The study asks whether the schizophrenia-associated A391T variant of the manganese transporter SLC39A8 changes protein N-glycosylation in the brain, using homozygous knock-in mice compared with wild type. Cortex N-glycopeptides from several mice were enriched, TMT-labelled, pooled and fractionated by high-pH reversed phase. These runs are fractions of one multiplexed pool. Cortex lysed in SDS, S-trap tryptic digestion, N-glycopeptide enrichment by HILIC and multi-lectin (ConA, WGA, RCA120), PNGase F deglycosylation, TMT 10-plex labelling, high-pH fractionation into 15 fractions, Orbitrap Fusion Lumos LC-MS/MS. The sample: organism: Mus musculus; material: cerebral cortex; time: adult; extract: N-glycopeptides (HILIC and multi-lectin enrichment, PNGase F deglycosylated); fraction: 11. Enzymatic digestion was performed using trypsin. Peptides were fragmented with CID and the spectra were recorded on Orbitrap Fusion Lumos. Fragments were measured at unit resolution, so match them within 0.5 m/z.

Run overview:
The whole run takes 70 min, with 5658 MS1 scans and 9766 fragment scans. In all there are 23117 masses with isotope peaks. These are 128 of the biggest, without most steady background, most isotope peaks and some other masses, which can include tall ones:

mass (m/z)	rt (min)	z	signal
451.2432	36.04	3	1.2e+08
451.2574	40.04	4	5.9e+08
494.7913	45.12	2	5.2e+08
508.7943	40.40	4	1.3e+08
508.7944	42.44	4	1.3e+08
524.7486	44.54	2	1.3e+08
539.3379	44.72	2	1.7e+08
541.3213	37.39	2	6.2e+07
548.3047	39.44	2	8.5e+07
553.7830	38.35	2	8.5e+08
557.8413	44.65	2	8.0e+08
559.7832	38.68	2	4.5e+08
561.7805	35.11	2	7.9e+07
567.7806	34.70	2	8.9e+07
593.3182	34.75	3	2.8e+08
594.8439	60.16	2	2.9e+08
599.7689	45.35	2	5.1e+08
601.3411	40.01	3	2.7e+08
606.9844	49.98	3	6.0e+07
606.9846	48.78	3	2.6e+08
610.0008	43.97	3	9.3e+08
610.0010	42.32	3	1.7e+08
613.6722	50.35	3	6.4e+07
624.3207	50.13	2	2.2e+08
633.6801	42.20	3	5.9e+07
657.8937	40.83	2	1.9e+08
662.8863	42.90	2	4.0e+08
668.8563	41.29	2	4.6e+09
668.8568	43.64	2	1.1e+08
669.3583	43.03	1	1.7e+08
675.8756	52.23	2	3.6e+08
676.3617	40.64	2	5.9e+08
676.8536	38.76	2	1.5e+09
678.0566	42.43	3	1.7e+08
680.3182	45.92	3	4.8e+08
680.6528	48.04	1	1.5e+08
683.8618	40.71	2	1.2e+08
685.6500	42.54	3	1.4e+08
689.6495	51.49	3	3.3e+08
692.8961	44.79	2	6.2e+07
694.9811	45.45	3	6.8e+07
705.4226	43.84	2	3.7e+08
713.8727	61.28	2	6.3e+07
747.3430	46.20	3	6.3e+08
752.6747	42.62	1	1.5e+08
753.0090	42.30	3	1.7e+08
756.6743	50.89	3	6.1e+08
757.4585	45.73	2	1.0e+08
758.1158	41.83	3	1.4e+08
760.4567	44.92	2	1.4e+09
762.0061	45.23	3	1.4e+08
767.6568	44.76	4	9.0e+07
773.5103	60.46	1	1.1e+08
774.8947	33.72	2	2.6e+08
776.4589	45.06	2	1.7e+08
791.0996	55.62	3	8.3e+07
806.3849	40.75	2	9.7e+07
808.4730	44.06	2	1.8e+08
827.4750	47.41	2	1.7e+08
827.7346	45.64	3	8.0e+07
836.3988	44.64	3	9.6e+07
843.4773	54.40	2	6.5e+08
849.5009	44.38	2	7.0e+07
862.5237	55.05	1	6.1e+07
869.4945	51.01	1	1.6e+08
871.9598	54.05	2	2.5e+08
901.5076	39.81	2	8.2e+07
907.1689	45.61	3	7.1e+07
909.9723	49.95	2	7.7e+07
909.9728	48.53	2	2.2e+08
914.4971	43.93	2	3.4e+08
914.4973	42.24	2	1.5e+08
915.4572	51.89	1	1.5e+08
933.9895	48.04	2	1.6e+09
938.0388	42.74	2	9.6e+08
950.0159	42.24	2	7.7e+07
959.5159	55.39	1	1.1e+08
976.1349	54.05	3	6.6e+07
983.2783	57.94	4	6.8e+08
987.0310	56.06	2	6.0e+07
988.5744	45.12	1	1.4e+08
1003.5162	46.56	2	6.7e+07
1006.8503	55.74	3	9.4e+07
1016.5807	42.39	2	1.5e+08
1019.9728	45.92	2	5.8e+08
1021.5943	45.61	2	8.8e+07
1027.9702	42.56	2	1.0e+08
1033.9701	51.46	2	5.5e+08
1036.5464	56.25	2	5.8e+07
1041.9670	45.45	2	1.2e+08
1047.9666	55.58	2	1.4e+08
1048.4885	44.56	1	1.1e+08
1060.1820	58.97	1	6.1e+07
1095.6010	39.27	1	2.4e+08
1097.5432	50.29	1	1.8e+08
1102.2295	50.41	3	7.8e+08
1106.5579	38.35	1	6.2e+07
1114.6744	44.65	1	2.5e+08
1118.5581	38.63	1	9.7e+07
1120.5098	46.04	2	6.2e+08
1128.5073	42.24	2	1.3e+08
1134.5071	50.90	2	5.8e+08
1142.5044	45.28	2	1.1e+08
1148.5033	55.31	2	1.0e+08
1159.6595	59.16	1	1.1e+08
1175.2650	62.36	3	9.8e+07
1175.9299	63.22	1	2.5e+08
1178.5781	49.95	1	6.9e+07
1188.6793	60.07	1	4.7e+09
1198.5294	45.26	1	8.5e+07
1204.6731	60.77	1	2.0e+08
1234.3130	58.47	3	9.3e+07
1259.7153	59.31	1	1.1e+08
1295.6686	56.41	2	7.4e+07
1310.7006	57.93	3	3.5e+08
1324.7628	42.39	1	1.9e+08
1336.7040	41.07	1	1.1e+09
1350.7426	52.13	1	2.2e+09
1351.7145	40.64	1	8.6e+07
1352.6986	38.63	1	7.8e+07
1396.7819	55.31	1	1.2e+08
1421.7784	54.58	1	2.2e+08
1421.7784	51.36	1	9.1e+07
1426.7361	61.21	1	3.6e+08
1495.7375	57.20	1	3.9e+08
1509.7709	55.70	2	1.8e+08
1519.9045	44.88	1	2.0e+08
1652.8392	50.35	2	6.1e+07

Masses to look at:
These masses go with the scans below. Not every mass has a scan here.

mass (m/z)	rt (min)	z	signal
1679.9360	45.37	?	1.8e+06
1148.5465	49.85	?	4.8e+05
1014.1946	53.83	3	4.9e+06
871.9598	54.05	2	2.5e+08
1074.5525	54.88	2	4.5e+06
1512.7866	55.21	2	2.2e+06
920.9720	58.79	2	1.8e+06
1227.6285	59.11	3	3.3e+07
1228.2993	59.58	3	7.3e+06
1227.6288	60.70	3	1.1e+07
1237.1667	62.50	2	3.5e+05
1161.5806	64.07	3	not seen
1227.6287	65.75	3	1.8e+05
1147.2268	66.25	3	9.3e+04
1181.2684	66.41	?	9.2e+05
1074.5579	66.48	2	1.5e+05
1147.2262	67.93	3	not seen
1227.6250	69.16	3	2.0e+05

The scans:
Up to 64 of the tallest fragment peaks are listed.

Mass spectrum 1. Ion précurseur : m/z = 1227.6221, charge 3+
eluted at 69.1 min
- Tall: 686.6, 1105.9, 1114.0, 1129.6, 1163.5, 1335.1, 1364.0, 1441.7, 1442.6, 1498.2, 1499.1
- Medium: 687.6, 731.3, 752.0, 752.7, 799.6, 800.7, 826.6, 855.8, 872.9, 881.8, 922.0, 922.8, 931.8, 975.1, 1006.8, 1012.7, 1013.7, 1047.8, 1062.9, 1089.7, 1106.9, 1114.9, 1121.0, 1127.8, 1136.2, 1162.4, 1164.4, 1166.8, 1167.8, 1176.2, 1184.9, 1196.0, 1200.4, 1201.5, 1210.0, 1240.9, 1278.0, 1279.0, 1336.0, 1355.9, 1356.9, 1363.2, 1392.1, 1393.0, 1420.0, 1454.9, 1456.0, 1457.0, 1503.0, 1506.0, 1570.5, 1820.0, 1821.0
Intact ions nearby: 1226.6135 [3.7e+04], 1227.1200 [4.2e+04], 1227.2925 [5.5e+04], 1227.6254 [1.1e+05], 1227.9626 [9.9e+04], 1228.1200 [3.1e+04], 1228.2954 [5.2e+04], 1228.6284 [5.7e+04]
Likeliest peptide: (tmt)-RLSAVVSYPN(deam)ADSATVSYDVDLDNVLPEWVR (65%)
Peak assignments: 1498.2 -> b26++, 1114.0 -> b19++, 686.6 -> y5, 1441.7 -> b25++, 1335.1 -> b23++, 1105.9 -> b8, 1163.5 -> b20++, 799.6 -> y6, 1012.7 -> y8, 975.1 -> b17++, 1047.8 -> b18-H2O++, 1355.9 -> y11, 752.7 -> b12++, 1106.9 -> b8 13C, 687.6 -> y5 13C, 1127.8 -> y9, 1454.9 -> y12, 1089.7 -> y19++, 1820.0 -> y15, 1821.0 -> y15 13C, 1456.0 -> y12 13C, 931.8 -> b16++, 922.8 -> b16-H2O++, 1240.9 -> y10, 1013.7 -> y8 13C, 1184.9 -> b9-H2O, 1356.9 -> y11 13C, 1278.0 -> b22++, 800.7 -> y6 13C, 855.8 -> b6

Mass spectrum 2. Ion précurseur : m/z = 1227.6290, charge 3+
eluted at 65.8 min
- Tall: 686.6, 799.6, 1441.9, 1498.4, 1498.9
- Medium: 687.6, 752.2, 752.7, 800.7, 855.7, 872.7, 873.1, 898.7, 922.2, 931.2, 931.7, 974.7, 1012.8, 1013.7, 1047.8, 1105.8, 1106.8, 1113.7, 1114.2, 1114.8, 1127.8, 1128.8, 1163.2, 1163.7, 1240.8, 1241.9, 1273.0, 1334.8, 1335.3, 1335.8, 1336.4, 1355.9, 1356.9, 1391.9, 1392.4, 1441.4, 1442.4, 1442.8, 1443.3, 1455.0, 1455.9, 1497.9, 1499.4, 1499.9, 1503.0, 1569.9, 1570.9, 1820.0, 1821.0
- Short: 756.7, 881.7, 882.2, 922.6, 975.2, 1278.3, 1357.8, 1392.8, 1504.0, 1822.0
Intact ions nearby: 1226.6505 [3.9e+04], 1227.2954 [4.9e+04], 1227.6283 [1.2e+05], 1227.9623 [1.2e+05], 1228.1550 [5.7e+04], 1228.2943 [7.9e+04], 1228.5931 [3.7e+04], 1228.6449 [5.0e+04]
Likeliest peptide: (tmt)-RLSAVVSYPNADSATVSYDVDLDNVLPEWVR isolated at M+1 (80%)
Peak assignments: 686.6 -> y5, 799.6 -> y6, 1105.8 -> b8, 687.6 -> y5 13C, 1113.7 -> b19++, 1497.9 -> b26++, 1441.4 -> b25++, 1012.8 -> y8, 752.2 -> b12++, 1355.9 -> y11, 1820.0 -> y15, 1821.0 -> y15 13C, 1334.8 -> b23++, 1127.8 -> y9, 1240.8 -> y10, 1106.8 -> b8 13C, 1356.9 -> y11 13C, 1455.0 -> y12, 1569.9 -> y13, 800.7 -> y6 13C, 1013.7 -> y8 13C, 1163.2 -> b20++, 1570.9 -> y13 13C, 1455.9 -> y12 13C, 855.7 -> b6, 1503.0 -> b12, 1391.9 -> b24++, 1128.8 -> y9 13C, 872.7 -> b15-H2O++, 1241.9 -> y10 13C, 974.7 -> b17++, 931.2 -> b16++, 898.7 -> y7, 922.2 -> b16-H2O++, 1504.0 -> b12 13C, 881.7 -> b15++ or y7-NH3, 756.7 -> b5

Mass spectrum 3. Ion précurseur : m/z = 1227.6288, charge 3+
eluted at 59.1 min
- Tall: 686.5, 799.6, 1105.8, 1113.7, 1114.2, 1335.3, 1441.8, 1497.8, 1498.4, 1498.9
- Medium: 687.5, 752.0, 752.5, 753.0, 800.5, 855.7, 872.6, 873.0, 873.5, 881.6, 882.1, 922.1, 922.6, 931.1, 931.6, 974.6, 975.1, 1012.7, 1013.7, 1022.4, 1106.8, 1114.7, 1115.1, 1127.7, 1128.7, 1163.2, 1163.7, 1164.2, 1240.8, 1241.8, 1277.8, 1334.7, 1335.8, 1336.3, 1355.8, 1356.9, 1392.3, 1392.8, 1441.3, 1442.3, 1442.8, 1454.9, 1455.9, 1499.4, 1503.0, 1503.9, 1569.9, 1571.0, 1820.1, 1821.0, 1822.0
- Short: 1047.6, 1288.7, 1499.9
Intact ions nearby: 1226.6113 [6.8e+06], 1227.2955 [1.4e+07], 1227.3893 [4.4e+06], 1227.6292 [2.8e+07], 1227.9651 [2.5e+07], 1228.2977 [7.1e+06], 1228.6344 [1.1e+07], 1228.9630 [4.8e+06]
Likeliest peptide: (tmt)-RLSAVVSYPN(deam)ADSATVSYDVDLDNVLPEWVR (75%); else (tmt)-RLSAVVSYPNADSATVSYDVDLDNVLPEWVR isolated at M+1 (15%)
Peak assignments (top candidate): 686.5 -> y5, 1498.4 -> b26++, 1114.2 -> b19++, 1441.8 -> b25++, 799.6 -> y6, 1105.8 -> b8, 1335.3 -> b23++, 1012.7 -> y8, 687.5 -> y5 13C, 752.5 -> b12++, 1821.0 -> y15 13C, 1163.7 -> b20++, 1355.8 -> y11, 1820.1 -> y15, 1106.8 -> b8 13C, 1454.9 -> y12, 931.6 -> b16++, 1356.9 -> y11 13C, 1455.9 -> y12 13C, 1127.7 -> y9, 1013.7 -> y8 13C, 1240.8 -> y10, 800.5 -> y6 13C, 1392.3 -> b24++, 975.1 -> b17++, 1571.0 -> y13 13C, 855.7 -> b6, 1241.8 -> y10 13C, 1569.9 -> y13, 873.0 -> b15-H2O++, 1277.8 -> b22++, 881.6 -> y7-NH3, 882.1 -> b15++, 1128.7 -> y9 13C, 922.6 -> b16-H2O++, 1047.6 -> b18-H2O++, 1288.7 -> y23++

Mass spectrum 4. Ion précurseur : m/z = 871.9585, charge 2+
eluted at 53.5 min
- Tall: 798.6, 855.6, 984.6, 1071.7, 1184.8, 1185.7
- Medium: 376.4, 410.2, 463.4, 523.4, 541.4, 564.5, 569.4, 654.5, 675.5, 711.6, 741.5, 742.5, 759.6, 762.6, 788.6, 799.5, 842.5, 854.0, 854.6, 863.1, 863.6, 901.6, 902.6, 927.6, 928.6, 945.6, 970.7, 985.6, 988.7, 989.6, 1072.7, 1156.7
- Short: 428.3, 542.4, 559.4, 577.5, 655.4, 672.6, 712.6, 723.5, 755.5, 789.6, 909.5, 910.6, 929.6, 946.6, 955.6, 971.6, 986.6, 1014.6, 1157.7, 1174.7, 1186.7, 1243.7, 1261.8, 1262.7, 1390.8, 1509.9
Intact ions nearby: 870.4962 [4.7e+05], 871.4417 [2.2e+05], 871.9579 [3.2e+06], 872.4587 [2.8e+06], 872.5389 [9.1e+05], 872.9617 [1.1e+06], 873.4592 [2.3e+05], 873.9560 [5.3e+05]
Likeliest peptide: ETNTILSWSFTSK(tmt) (99%)
Peak assignments: 798.6 -> y5, 984.6 -> y6, 1184.8 -> y8, 1071.7 -> y7, 1185.7 -> y8 13C, 1072.7 -> y7 13C, 985.6 -> y6 13C, 799.5 -> y5 13C, 711.6 -> y4, 541.4 -> b5-H2O, 928.6 -> b8-NH3, 927.6 -> b8-H2O, 564.5 -> y3, 741.5 -> b7-H2O, 654.5 -> b6-H2O, 945.6 -> b8, 759.6 -> b7, 863.1 -> precursor-H2O++, 376.4 -> y1, 463.4 -> y2, 559.4 -> b5, 1262.7 -> b11-H2O, 946.6 -> b8 13C, 712.6 -> y4 13C, 1014.6 -> b9-H2O, 672.6 -> b6, 929.6 -> b8-NH3 13C, 428.3 -> b4-H2O

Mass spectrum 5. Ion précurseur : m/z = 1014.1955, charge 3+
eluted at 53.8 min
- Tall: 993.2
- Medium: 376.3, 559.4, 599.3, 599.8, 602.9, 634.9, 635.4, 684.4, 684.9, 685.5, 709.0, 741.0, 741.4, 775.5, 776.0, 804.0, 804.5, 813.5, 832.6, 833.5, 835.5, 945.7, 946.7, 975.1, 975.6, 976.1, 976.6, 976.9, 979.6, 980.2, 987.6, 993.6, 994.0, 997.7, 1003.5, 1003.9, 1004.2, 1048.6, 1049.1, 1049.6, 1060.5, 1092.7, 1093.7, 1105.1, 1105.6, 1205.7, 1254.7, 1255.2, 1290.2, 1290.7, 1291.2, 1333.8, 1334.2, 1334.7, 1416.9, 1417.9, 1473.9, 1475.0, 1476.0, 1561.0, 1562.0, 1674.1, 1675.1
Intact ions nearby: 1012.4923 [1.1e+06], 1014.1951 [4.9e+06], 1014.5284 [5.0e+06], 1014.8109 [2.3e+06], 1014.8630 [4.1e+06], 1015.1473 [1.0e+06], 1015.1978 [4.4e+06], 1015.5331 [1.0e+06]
Likeliest peptide: (tmt)-VDDEM(ox)PQHAVLSGPNLFINN(deam)LNK(tmt) (50%); else (tmt)-VDDEM(ox)PQHAVLSGPNLFINNLN(deam)K(tmt) (30%); else (tmt)-VDDEM(ox)PQHAVLSGPNLFIN(deam)NLNK(tmt) (15%)
Peak assignments (top candidate): 684.4 -> b10++, 1416.9 -> y10, 832.6 -> y5, 1417.9 -> y10 13C, 1092.7 -> y7, 1473.9 -> y11, 1475.0 -> y11 13C, 945.7 -> y6, 634.9 -> b9++, 741.0 -> b11++, 559.4 -> b3, 1561.0 -> y12, 1093.7 -> y7 13C, 775.5 -> b12-H2O++, 975.1 -> b16++, 376.3 -> y1, 599.3 -> b8++, 835.5 -> b5, 946.7 -> y6 13C, 833.5 -> y5 13C, 1105.1 -> b18++, 804.0 -> b13-H2O++, 709.0 -> y10++, 1060.5 -> b7, 1048.6 -> b17++, 1205.7 -> y8, 1674.1 -> y13

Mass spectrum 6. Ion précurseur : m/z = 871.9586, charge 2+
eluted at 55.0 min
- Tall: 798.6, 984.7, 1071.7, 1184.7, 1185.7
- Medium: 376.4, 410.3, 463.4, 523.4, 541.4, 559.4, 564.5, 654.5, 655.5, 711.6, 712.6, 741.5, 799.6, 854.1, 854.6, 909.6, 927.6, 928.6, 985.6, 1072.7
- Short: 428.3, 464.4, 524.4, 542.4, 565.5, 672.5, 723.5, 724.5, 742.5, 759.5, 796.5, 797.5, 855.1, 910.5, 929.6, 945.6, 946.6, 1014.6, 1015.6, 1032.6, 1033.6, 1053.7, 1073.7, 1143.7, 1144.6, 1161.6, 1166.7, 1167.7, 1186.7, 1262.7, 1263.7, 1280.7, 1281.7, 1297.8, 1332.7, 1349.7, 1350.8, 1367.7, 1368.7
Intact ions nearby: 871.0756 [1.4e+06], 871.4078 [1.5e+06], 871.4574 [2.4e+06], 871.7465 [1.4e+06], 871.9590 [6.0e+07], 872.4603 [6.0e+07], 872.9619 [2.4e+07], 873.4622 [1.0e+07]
Same precursor as scan 4, but 2 min later. Shared peaks include that scan's y1, y2, y3, y4, y5, y6, y7 and y8.
Likeliest peptide: ETNTILSWSFTSK(tmt) (99%)
Peak assignments: 798.6 -> y5, 1184.7 -> y8, 1071.7 -> y7, 1185.7 -> y8 13C, 984.7 -> y6, 799.6 -> y5 13C, 1072.7 -> y7 13C, 711.6 -> y4, 564.5 -> y3, 463.4 -> y2, 541.4 -> b5-H2O, 985.6 -> y6 13C, 928.6 -> b8-NH3, 654.5 -> b6-H2O, 376.4 -> y1, 927.6 -> b8-H2O, 712.6 -> y4 13C, 559.4 -> b5, 741.5 -> b7-H2O, 672.5 -> b6, 1014.6 -> b9-H2O, 945.6 -> b8, 565.5 -> y3 13C, 1262.7 -> b11-H2O, 1032.6 -> b9, 428.3 -> b4-H2O, 929.6 -> b8-NH3 13C, 1350.8 -> b12-NH3, 1349.7 -> b12-H2O, 1166.7 -> y8-H2O, 1280.7 -> b11, 1297.8 -> y9, 759.5 -> b7, 1367.7 -> b12, 946.6 -> b8 13C, 1281.7 -> b11 13C, 1033.6 -> b9 13C, 464.4 -> y2 13C, 1053.7 -> y7-H2O, 1161.6 -> b10-H2O

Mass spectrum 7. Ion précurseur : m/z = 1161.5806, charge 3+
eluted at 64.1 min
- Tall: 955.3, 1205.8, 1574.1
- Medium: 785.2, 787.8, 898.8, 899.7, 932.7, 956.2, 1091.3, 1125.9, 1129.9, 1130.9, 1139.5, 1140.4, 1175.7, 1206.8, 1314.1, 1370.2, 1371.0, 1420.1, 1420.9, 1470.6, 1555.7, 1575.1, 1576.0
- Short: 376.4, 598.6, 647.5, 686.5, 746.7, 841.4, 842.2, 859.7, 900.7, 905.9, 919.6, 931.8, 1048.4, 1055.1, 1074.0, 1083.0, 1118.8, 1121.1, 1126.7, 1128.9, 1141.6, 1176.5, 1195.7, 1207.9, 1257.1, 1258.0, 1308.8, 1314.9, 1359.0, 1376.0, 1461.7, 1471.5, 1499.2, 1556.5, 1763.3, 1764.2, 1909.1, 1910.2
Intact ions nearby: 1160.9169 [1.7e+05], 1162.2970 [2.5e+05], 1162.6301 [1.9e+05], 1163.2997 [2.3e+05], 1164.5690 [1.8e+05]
Likeliest peptide: unidentified

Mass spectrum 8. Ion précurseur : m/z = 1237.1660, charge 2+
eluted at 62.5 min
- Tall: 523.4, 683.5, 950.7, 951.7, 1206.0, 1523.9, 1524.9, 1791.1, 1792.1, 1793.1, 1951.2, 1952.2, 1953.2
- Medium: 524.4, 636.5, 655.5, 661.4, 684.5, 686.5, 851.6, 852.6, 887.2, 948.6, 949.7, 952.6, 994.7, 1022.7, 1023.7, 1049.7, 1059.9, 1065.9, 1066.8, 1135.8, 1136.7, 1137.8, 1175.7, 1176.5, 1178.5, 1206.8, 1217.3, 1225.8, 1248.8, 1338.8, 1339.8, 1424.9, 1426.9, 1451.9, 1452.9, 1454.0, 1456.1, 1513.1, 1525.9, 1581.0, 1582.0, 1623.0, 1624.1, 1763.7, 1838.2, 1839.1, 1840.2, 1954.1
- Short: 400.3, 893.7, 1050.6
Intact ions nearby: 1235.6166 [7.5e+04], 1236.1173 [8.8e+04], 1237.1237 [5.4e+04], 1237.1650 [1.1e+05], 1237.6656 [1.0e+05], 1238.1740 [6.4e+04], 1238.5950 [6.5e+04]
Likeliest peptide: (tmt)-IGPGEPLELLC(cam)N(deam)VSGALPPPGR (99%)
Peak assignments: 523.4 -> y5, 950.7 -> y10, 1952.2 -> b17 13C, 1792.1 -> y17 13C, 1951.2 -> b17, 1791.1 -> y17, 683.5 -> b5, 1523.9 -> b12, 1524.9 -> b12 13C, 951.7 -> y10 13C, 1022.7 -> b8, 524.4 -> y5 13C, 1451.9 -> y14, 1452.9 -> y14 13C, 1135.8 -> b9, 1839.1 -> b16 13C, 655.5 -> a5, 1338.8 -> y13, 684.5 -> b5 13C, 1339.8 -> y13 13C, 1838.2 -> b16, 851.6 -> y9, 1023.7 -> b8 13C, 1136.7 -> b9 13C, 887.2 -> y17-H2O++, 1624.1 -> b13 13C, 1623.0 -> b13, 636.5 -> y6, 1248.8 -> b10, 994.7 -> a8, 852.6 -> y9 13C, 1581.0 -> y15, 1225.8 -> y12, 893.7 -> b7, 400.3 -> b2

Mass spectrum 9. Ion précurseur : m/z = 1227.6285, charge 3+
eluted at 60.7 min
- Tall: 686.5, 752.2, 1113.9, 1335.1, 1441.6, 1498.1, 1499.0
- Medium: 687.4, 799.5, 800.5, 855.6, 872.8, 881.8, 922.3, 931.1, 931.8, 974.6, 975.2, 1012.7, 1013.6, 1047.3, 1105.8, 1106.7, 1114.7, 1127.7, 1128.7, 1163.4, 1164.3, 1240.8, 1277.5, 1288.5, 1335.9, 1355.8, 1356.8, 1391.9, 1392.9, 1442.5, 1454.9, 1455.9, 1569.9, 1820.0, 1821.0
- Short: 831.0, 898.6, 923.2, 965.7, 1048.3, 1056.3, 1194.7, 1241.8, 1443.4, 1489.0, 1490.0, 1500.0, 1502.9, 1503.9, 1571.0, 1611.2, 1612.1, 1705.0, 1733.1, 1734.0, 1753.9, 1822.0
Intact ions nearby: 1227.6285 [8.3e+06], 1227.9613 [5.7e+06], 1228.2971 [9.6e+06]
Likeliest peptide: (tmt)-RLSAVVSYPNADSATVSYDVDLDNVLPEWVR isolated at M+1 (35%); else (tmt)-RLSAVVSYPN(deam)ADSATVSYDVDLDNVLPEWVR (25%)
Peak assignments (top candidate): 1498.1 -> b26++, 1113.9 -> b19++, 686.5 -> y5, 1441.6 -> b25++, 1335.1 -> b23++, 752.2 -> b12++, 1105.8 -> b8, 799.5 -> y6, 1012.7 -> y8, 1163.4 -> b20++, 1355.8 -> y11, 872.8 -> b15-H2O++, 881.8 -> b15++, 687.4 -> y5 13C, 922.3 -> b16-H2O++, 1277.5 -> b22++, 1240.8 -> y10, 1127.7 -> y9, 1821.0 -> y15 13C, 1820.0 -> y15, 1454.9 -> y12, 1391.9 -> b24++, 1047.3 -> b18-H2O++, 1106.7 -> b8 13C, 1569.9 -> y13, 931.1 -> b16++, 1455.9 -> y12 13C, 1128.7 -> y9 13C, 1013.6 -> y8 13C, 974.6 -> b17++, 1288.5 -> y23++, 855.6 -> b6, 800.5 -> y6 13C, 1356.8 -> y11 13C, 1241.8 -> y10 13C, 1056.3 -> b18++, 1571.0 -> y13 13C, 1502.9 -> b12, 965.7 -> b17-H2O++, 1733.1 -> y14, 1489.0 -> b26-H2O++, 1734.0 -> y14 13C, 1611.2 -> b28++, 831.0 -> b14++, 1753.9 -> b30++, 898.6 -> y7

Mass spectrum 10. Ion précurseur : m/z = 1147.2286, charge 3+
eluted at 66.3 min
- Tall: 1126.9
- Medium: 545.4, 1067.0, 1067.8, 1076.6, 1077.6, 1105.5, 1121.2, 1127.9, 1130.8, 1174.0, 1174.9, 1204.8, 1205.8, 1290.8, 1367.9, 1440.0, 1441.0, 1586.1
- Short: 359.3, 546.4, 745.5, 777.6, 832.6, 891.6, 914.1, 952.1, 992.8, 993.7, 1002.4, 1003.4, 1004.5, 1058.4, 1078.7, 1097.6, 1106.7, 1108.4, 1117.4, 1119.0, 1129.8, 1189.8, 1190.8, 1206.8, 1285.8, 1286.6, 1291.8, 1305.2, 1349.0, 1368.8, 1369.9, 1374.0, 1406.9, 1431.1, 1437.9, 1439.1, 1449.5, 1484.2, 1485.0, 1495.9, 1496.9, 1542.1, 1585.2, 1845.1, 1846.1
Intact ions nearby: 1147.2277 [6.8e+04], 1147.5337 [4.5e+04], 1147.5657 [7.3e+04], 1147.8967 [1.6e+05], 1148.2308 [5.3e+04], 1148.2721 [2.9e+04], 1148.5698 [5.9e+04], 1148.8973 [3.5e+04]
Likeliest peptide: (tmt)-GLETFSQLVYQDSFGTFTIN(deam)ESSIADSPR (90%)
Peak assignments: 1204.8 -> b9, 1076.6 -> y10, 1205.8 -> b9 13C, 545.4 -> y5, 1077.6 -> y10 13C, 1290.8 -> y12, 1367.9 -> b10, 1291.8 -> y12 13C, 1368.8 -> b10 13C, 745.5 -> y7, 1117.4 -> b18-H2O++, 1495.9 -> b11, 1496.9 -> b11 13C, 914.1 -> b14-H2O++, 832.6 -> y8, 1002.4 -> b16++, 1189.8 -> y11, 546.4 -> y5 13C, 1846.1 -> b14 13C, 1437.9 -> y13, 777.6 -> b5, 1190.8 -> y11 13C, 359.3 -> y3, 1845.1 -> b14

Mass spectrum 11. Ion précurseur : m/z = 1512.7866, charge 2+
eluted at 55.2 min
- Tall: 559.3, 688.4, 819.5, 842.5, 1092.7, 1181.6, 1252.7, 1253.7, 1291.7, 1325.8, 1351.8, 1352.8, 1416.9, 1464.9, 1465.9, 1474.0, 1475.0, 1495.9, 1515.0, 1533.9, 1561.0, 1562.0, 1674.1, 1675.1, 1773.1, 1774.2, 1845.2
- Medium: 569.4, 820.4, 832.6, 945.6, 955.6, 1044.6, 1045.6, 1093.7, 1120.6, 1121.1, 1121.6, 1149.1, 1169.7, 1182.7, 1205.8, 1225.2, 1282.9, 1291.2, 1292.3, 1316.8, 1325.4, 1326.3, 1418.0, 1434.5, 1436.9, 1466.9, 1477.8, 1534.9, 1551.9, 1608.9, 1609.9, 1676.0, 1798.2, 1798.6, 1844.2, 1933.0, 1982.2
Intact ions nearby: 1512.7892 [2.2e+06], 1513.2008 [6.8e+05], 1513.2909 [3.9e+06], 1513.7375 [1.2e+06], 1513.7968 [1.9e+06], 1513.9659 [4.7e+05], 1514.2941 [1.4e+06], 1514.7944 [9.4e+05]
Likeliest peptide: (tmt)-VDDEMPQHAVLSGPNLFINNLN(deam)K(tmt) (40%); else (tmt)-VDDEMPQHAVLSGPNLFINN(deam)LNK(tmt) (30%); else (tmt)-VDDEMPQHAVLSGPNLFIN(deam)NLNK(tmt) (20%)
Peak assignments (top candidate): 1474.0 -> y11, 1561.0 -> y12, 1464.9 -> b11, 1351.8 -> b10, 1252.7 -> b9, 1674.1 -> y13, 1562.0 -> y12 13C, 1181.6 -> b8, 1675.1 -> y13 13C, 1475.0 -> y11 13C, 1352.8 -> b10 13C, 559.3 -> b3, 819.5 -> b5, 1465.9 -> b11 13C, 688.4 -> b4, 1533.9 -> b12-H2O, 1416.9 -> y10, 1845.2 -> y15 13C, 1774.2 -> y14 13C, 1253.7 -> b9 13C, 1773.1 -> y14, 1092.7 -> y7, 832.6 -> y5, 1844.2 -> y15, 1044.6 -> b7, 1534.9 -> b12-H2O 13C, 1418.0 -> y10 13C, 1182.7 -> b8 13C, 945.6 -> y6, 820.4 -> b5 13C, 1551.9 -> b12, 1609.9 -> b13 13C, 1608.9 -> b13, 1045.6 -> b7 13C, 1291.2 -> y21++, 1093.7 -> y7 13C, 1205.8 -> y8, 1436.9 -> a11, 1325.4 -> b22++, 1933.0 -> b16

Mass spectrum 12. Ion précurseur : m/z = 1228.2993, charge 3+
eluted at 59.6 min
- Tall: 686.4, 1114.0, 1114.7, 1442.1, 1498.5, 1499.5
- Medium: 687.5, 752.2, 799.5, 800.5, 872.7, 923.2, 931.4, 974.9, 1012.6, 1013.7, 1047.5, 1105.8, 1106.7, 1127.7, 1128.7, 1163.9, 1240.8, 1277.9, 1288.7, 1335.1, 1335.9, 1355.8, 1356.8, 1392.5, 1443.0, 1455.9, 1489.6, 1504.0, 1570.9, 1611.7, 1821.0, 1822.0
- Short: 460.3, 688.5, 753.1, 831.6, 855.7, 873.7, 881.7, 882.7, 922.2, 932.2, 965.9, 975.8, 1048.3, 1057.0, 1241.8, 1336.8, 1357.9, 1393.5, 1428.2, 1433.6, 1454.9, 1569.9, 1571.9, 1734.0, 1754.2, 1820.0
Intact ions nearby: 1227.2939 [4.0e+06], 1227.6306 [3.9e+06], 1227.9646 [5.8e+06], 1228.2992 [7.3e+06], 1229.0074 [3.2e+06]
Likeliest peptide: (tmt)-RLSAVVSYPN(deam)ADSATVSYDVDLDNVLPEWVR isolated at M+2 (90%)
Peak assignments: 1498.5 -> b26++, 1442.1 -> b25++, 686.4 -> y5, 1114.0 -> b19++, 752.2 -> b12++, 799.5 -> y6, 687.5 -> y5 13C, 1163.9 -> b20++, 1105.8 -> b8, 1335.1 -> b23++, 931.4 -> b16++, 1277.9 -> b22++, 1392.5 -> b24++, 974.9 -> b17++, 1106.7 -> b8 13C, 1012.6 -> y8, 1127.7 -> y9, 1013.7 -> y8 13C, 1288.7 -> y23++, 1240.8 -> y10, 1355.8 -> y11, 1611.7 -> b28++, 1489.6 -> b26-H2O++, 1047.5 -> b18-H2O++, 1128.7 -> y9 13C, 1504.0 -> b12 or y27-H2O++, 1057.0 -> b18++, 1241.8 -> y10 13C, 1820.0 -> y15, 1454.9 -> y12, 1754.2 -> b30++, 855.7 -> b6, 831.6 -> b14++, 965.9 -> b17-H2O++, 1569.9 -> y13, 460.3 -> y3

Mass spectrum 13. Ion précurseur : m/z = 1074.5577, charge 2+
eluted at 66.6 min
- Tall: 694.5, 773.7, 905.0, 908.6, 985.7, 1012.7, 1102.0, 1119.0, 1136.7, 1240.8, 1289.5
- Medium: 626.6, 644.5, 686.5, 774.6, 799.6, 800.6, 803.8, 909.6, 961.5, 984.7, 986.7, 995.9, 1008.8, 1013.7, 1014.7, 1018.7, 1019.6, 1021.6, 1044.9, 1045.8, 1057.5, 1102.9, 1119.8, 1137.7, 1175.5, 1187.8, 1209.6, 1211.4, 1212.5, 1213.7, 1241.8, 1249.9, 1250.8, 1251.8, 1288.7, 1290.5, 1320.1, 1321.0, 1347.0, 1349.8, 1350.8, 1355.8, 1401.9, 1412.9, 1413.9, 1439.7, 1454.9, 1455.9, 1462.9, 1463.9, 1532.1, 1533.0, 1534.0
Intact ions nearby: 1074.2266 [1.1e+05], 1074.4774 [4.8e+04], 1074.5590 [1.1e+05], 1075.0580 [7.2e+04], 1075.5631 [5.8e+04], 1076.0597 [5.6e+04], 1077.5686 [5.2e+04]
Likeliest peptide: (tmt)-VSYDVDLDNVLPEWVR (99%)
Peak assignments: 1012.7 -> y8, 908.6 -> b6, 694.5 -> b4, 1136.7 -> b8, 1240.8 -> y10, 1013.7 -> y8 13C, 1454.9 -> y12, 1462.9 -> b11, 686.5 -> y5, 1241.8 -> y10 13C, 1137.7 -> b8 13C, 1455.9 -> y12 13C, 909.6 -> b6 13C, 1349.8 -> b10, 1463.9 -> b11 13C, 1021.6 -> b7, 799.6 -> y6, 1355.8 -> y11, 1350.8 -> b10 13C

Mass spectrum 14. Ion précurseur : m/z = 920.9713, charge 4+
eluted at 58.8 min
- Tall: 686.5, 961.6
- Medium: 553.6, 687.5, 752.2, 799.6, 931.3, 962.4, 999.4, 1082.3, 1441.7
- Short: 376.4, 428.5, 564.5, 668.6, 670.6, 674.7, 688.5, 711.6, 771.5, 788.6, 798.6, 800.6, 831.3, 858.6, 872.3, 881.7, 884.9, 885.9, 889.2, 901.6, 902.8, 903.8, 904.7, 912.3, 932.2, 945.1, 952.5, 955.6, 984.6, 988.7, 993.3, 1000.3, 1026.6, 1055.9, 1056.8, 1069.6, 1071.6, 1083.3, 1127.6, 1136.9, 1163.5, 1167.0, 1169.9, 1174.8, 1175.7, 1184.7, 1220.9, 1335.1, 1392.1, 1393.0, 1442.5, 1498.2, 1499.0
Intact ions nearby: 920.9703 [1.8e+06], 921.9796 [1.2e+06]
Likeliest peptide: (tmt)-RLSAVVSYPN(deam)ADSATVSYDVDLDNVLPEWVR (85%)
Peak assignments: 686.5 -> y5, 687.5 -> y5 13C, 799.6 -> y6, 1441.7 -> b25++, 931.3 -> b16++, 752.2 -> b12++, 553.6 -> b8++, 800.6 -> y6 13C, 1184.7 -> b9-H2O, 1127.6 -> y9

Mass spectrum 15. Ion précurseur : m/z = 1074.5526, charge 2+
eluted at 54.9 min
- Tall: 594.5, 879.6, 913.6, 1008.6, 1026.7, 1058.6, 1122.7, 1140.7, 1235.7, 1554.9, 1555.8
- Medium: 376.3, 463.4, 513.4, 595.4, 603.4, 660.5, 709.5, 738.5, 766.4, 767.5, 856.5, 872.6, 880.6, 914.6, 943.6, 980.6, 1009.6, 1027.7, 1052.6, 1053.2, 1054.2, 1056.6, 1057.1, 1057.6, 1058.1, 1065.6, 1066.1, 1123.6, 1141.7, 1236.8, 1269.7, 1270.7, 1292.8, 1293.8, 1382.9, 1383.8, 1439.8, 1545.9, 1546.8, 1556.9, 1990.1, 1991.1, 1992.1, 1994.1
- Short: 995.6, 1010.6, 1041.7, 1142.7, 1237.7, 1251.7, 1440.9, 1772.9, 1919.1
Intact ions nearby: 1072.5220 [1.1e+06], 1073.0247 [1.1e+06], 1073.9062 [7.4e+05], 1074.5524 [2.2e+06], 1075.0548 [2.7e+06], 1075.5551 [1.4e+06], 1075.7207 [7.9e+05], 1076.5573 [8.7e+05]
Likeliest peptide: (tmt)-GSTQYLENLGFN(deam)MSK(tmt) (99%)
Peak assignments: 594.5 -> y3, 1554.9 -> b12, 913.6 -> y6, 1008.6 -> b7, 1235.7 -> b9, 1140.7 -> y8, 1555.8 -> b12 13C, 1122.7 -> b8, 879.6 -> b6, 1026.7 -> y7, 1269.7 -> y9, 766.4 -> b5, 914.6 -> y6 13C, 1382.9 -> y10, 1236.8 -> b9 13C, 1545.9 -> y11, 1141.7 -> y8 13C, 603.4 -> b4, 595.4 -> y3 13C, 709.5 -> y4, 1292.8 -> b10, 1270.7 -> y9 13C, 1065.6 -> precursor-H2O++, 1383.8 -> y10 13C, 463.4 -> y2, 856.5 -> y5, 1439.8 -> b11, 738.5 -> a5, 880.6 -> b6 13C, 376.3 -> y1, 1027.7 -> y7 13C, 767.5 -> b5 13C, 1293.8 -> b10 13C, 1546.8 -> y11 13C, 980.6 -> a7, 1440.9 -> b11 13C, 1772.9 -> b14, 1251.7 -> y9-H2O

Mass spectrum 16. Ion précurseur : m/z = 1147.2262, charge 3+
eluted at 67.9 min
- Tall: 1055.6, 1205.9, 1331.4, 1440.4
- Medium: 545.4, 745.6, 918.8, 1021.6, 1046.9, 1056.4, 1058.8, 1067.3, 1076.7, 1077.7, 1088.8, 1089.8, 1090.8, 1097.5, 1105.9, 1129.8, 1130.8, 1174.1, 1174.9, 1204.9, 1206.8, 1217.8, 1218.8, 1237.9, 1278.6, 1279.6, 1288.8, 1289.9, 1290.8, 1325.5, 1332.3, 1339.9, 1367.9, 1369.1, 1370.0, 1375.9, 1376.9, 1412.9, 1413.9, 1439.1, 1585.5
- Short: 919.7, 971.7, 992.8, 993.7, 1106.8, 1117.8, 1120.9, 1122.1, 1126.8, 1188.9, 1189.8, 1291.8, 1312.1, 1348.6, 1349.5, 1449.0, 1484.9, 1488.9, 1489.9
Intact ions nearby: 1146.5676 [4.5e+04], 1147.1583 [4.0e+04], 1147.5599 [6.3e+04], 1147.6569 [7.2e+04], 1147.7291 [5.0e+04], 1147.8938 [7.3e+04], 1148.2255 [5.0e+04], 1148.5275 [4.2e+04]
Same precursor as scan 10, but 2 min later. Shared peaks include scan 10's b9, b10, y5, y7, y10, y11 and y12.
Likeliest peptide: (tmt)-GLETFSQLVYQDSFGTFTIN(deam)ESSIADSPR (65%); else (tmt)-GLETFSQ(deam)LVYQDSFGTFTINESSIADSPR (5%)
Peak assignments (top candidate): 1204.9 -> b9, 1088.8 -> b8-NH3, 1076.7 -> y10, 1089.8 -> b8-NH3 13C, 1077.7 -> y10 13C, 545.4 -> y5, 1105.9 -> b8, 1290.8 -> y12, 1288.8 -> y23++, 745.6 -> y7, 1367.9 -> b10, 1348.6 -> b22++, 1106.8 -> b8 13C, 1291.8 -> y12 13C, 1189.8 -> y11, 992.8 -> b7

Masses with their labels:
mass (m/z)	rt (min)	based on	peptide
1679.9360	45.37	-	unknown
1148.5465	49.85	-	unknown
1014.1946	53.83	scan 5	(tmt)-VDDEM(ox)PQHAVLSGPNLFINN(deam)LNK(tmt) (site uncertain)
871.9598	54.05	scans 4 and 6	ETNTILSWSFTSK(tmt)
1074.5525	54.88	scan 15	(tmt)-GSTQYLENLGFN(deam)MSK(tmt)
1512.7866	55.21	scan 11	(tmt)-VDDEMPQHAVLSGPNLFINNLN(deam)K(tmt) (site uncertain)
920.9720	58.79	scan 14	(tmt)-RLSAVVSYPN(deam)ADSATVSYDVDLDNVLPEWVR
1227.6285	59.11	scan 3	(tmt)-RLSAVVSYPN(deam)ADSATVSYDVDLDNVLPEWVR (uncertain)
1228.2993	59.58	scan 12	(tmt)-RLSAVVSYPN(deam)ADSATVSYDVDLDNVLPEWVR isolated at M+2
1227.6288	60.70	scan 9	(tmt)-RLSAVVSYPNADSATVSYDVDLDNVLPEWVR isolated at M+1 (only a guess)
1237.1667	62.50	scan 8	(tmt)-IGPGEPLELLC(cam)N(deam)VSGALPPPGR
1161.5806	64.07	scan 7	unknown
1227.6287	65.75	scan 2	(tmt)-RLSAVVSYPNADSATVSYDVDLDNVLPEWVR isolated at M+1 (uncertain)
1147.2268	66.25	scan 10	(tmt)-GLETFSQLVYQDSFGTFTIN(deam)ESSIADSPR
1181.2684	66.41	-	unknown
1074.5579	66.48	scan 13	(tmt)-VSYDVDLDNVLPEWVR
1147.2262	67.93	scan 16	(tmt)-GLETFSQLVYQDSFGTFTIN(deam)ESSIADSPR (uncertain)
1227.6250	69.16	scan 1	(tmt)-RLSAVVSYPN(deam)ADSATVSYDVDLDNVLPEWVR (uncertain)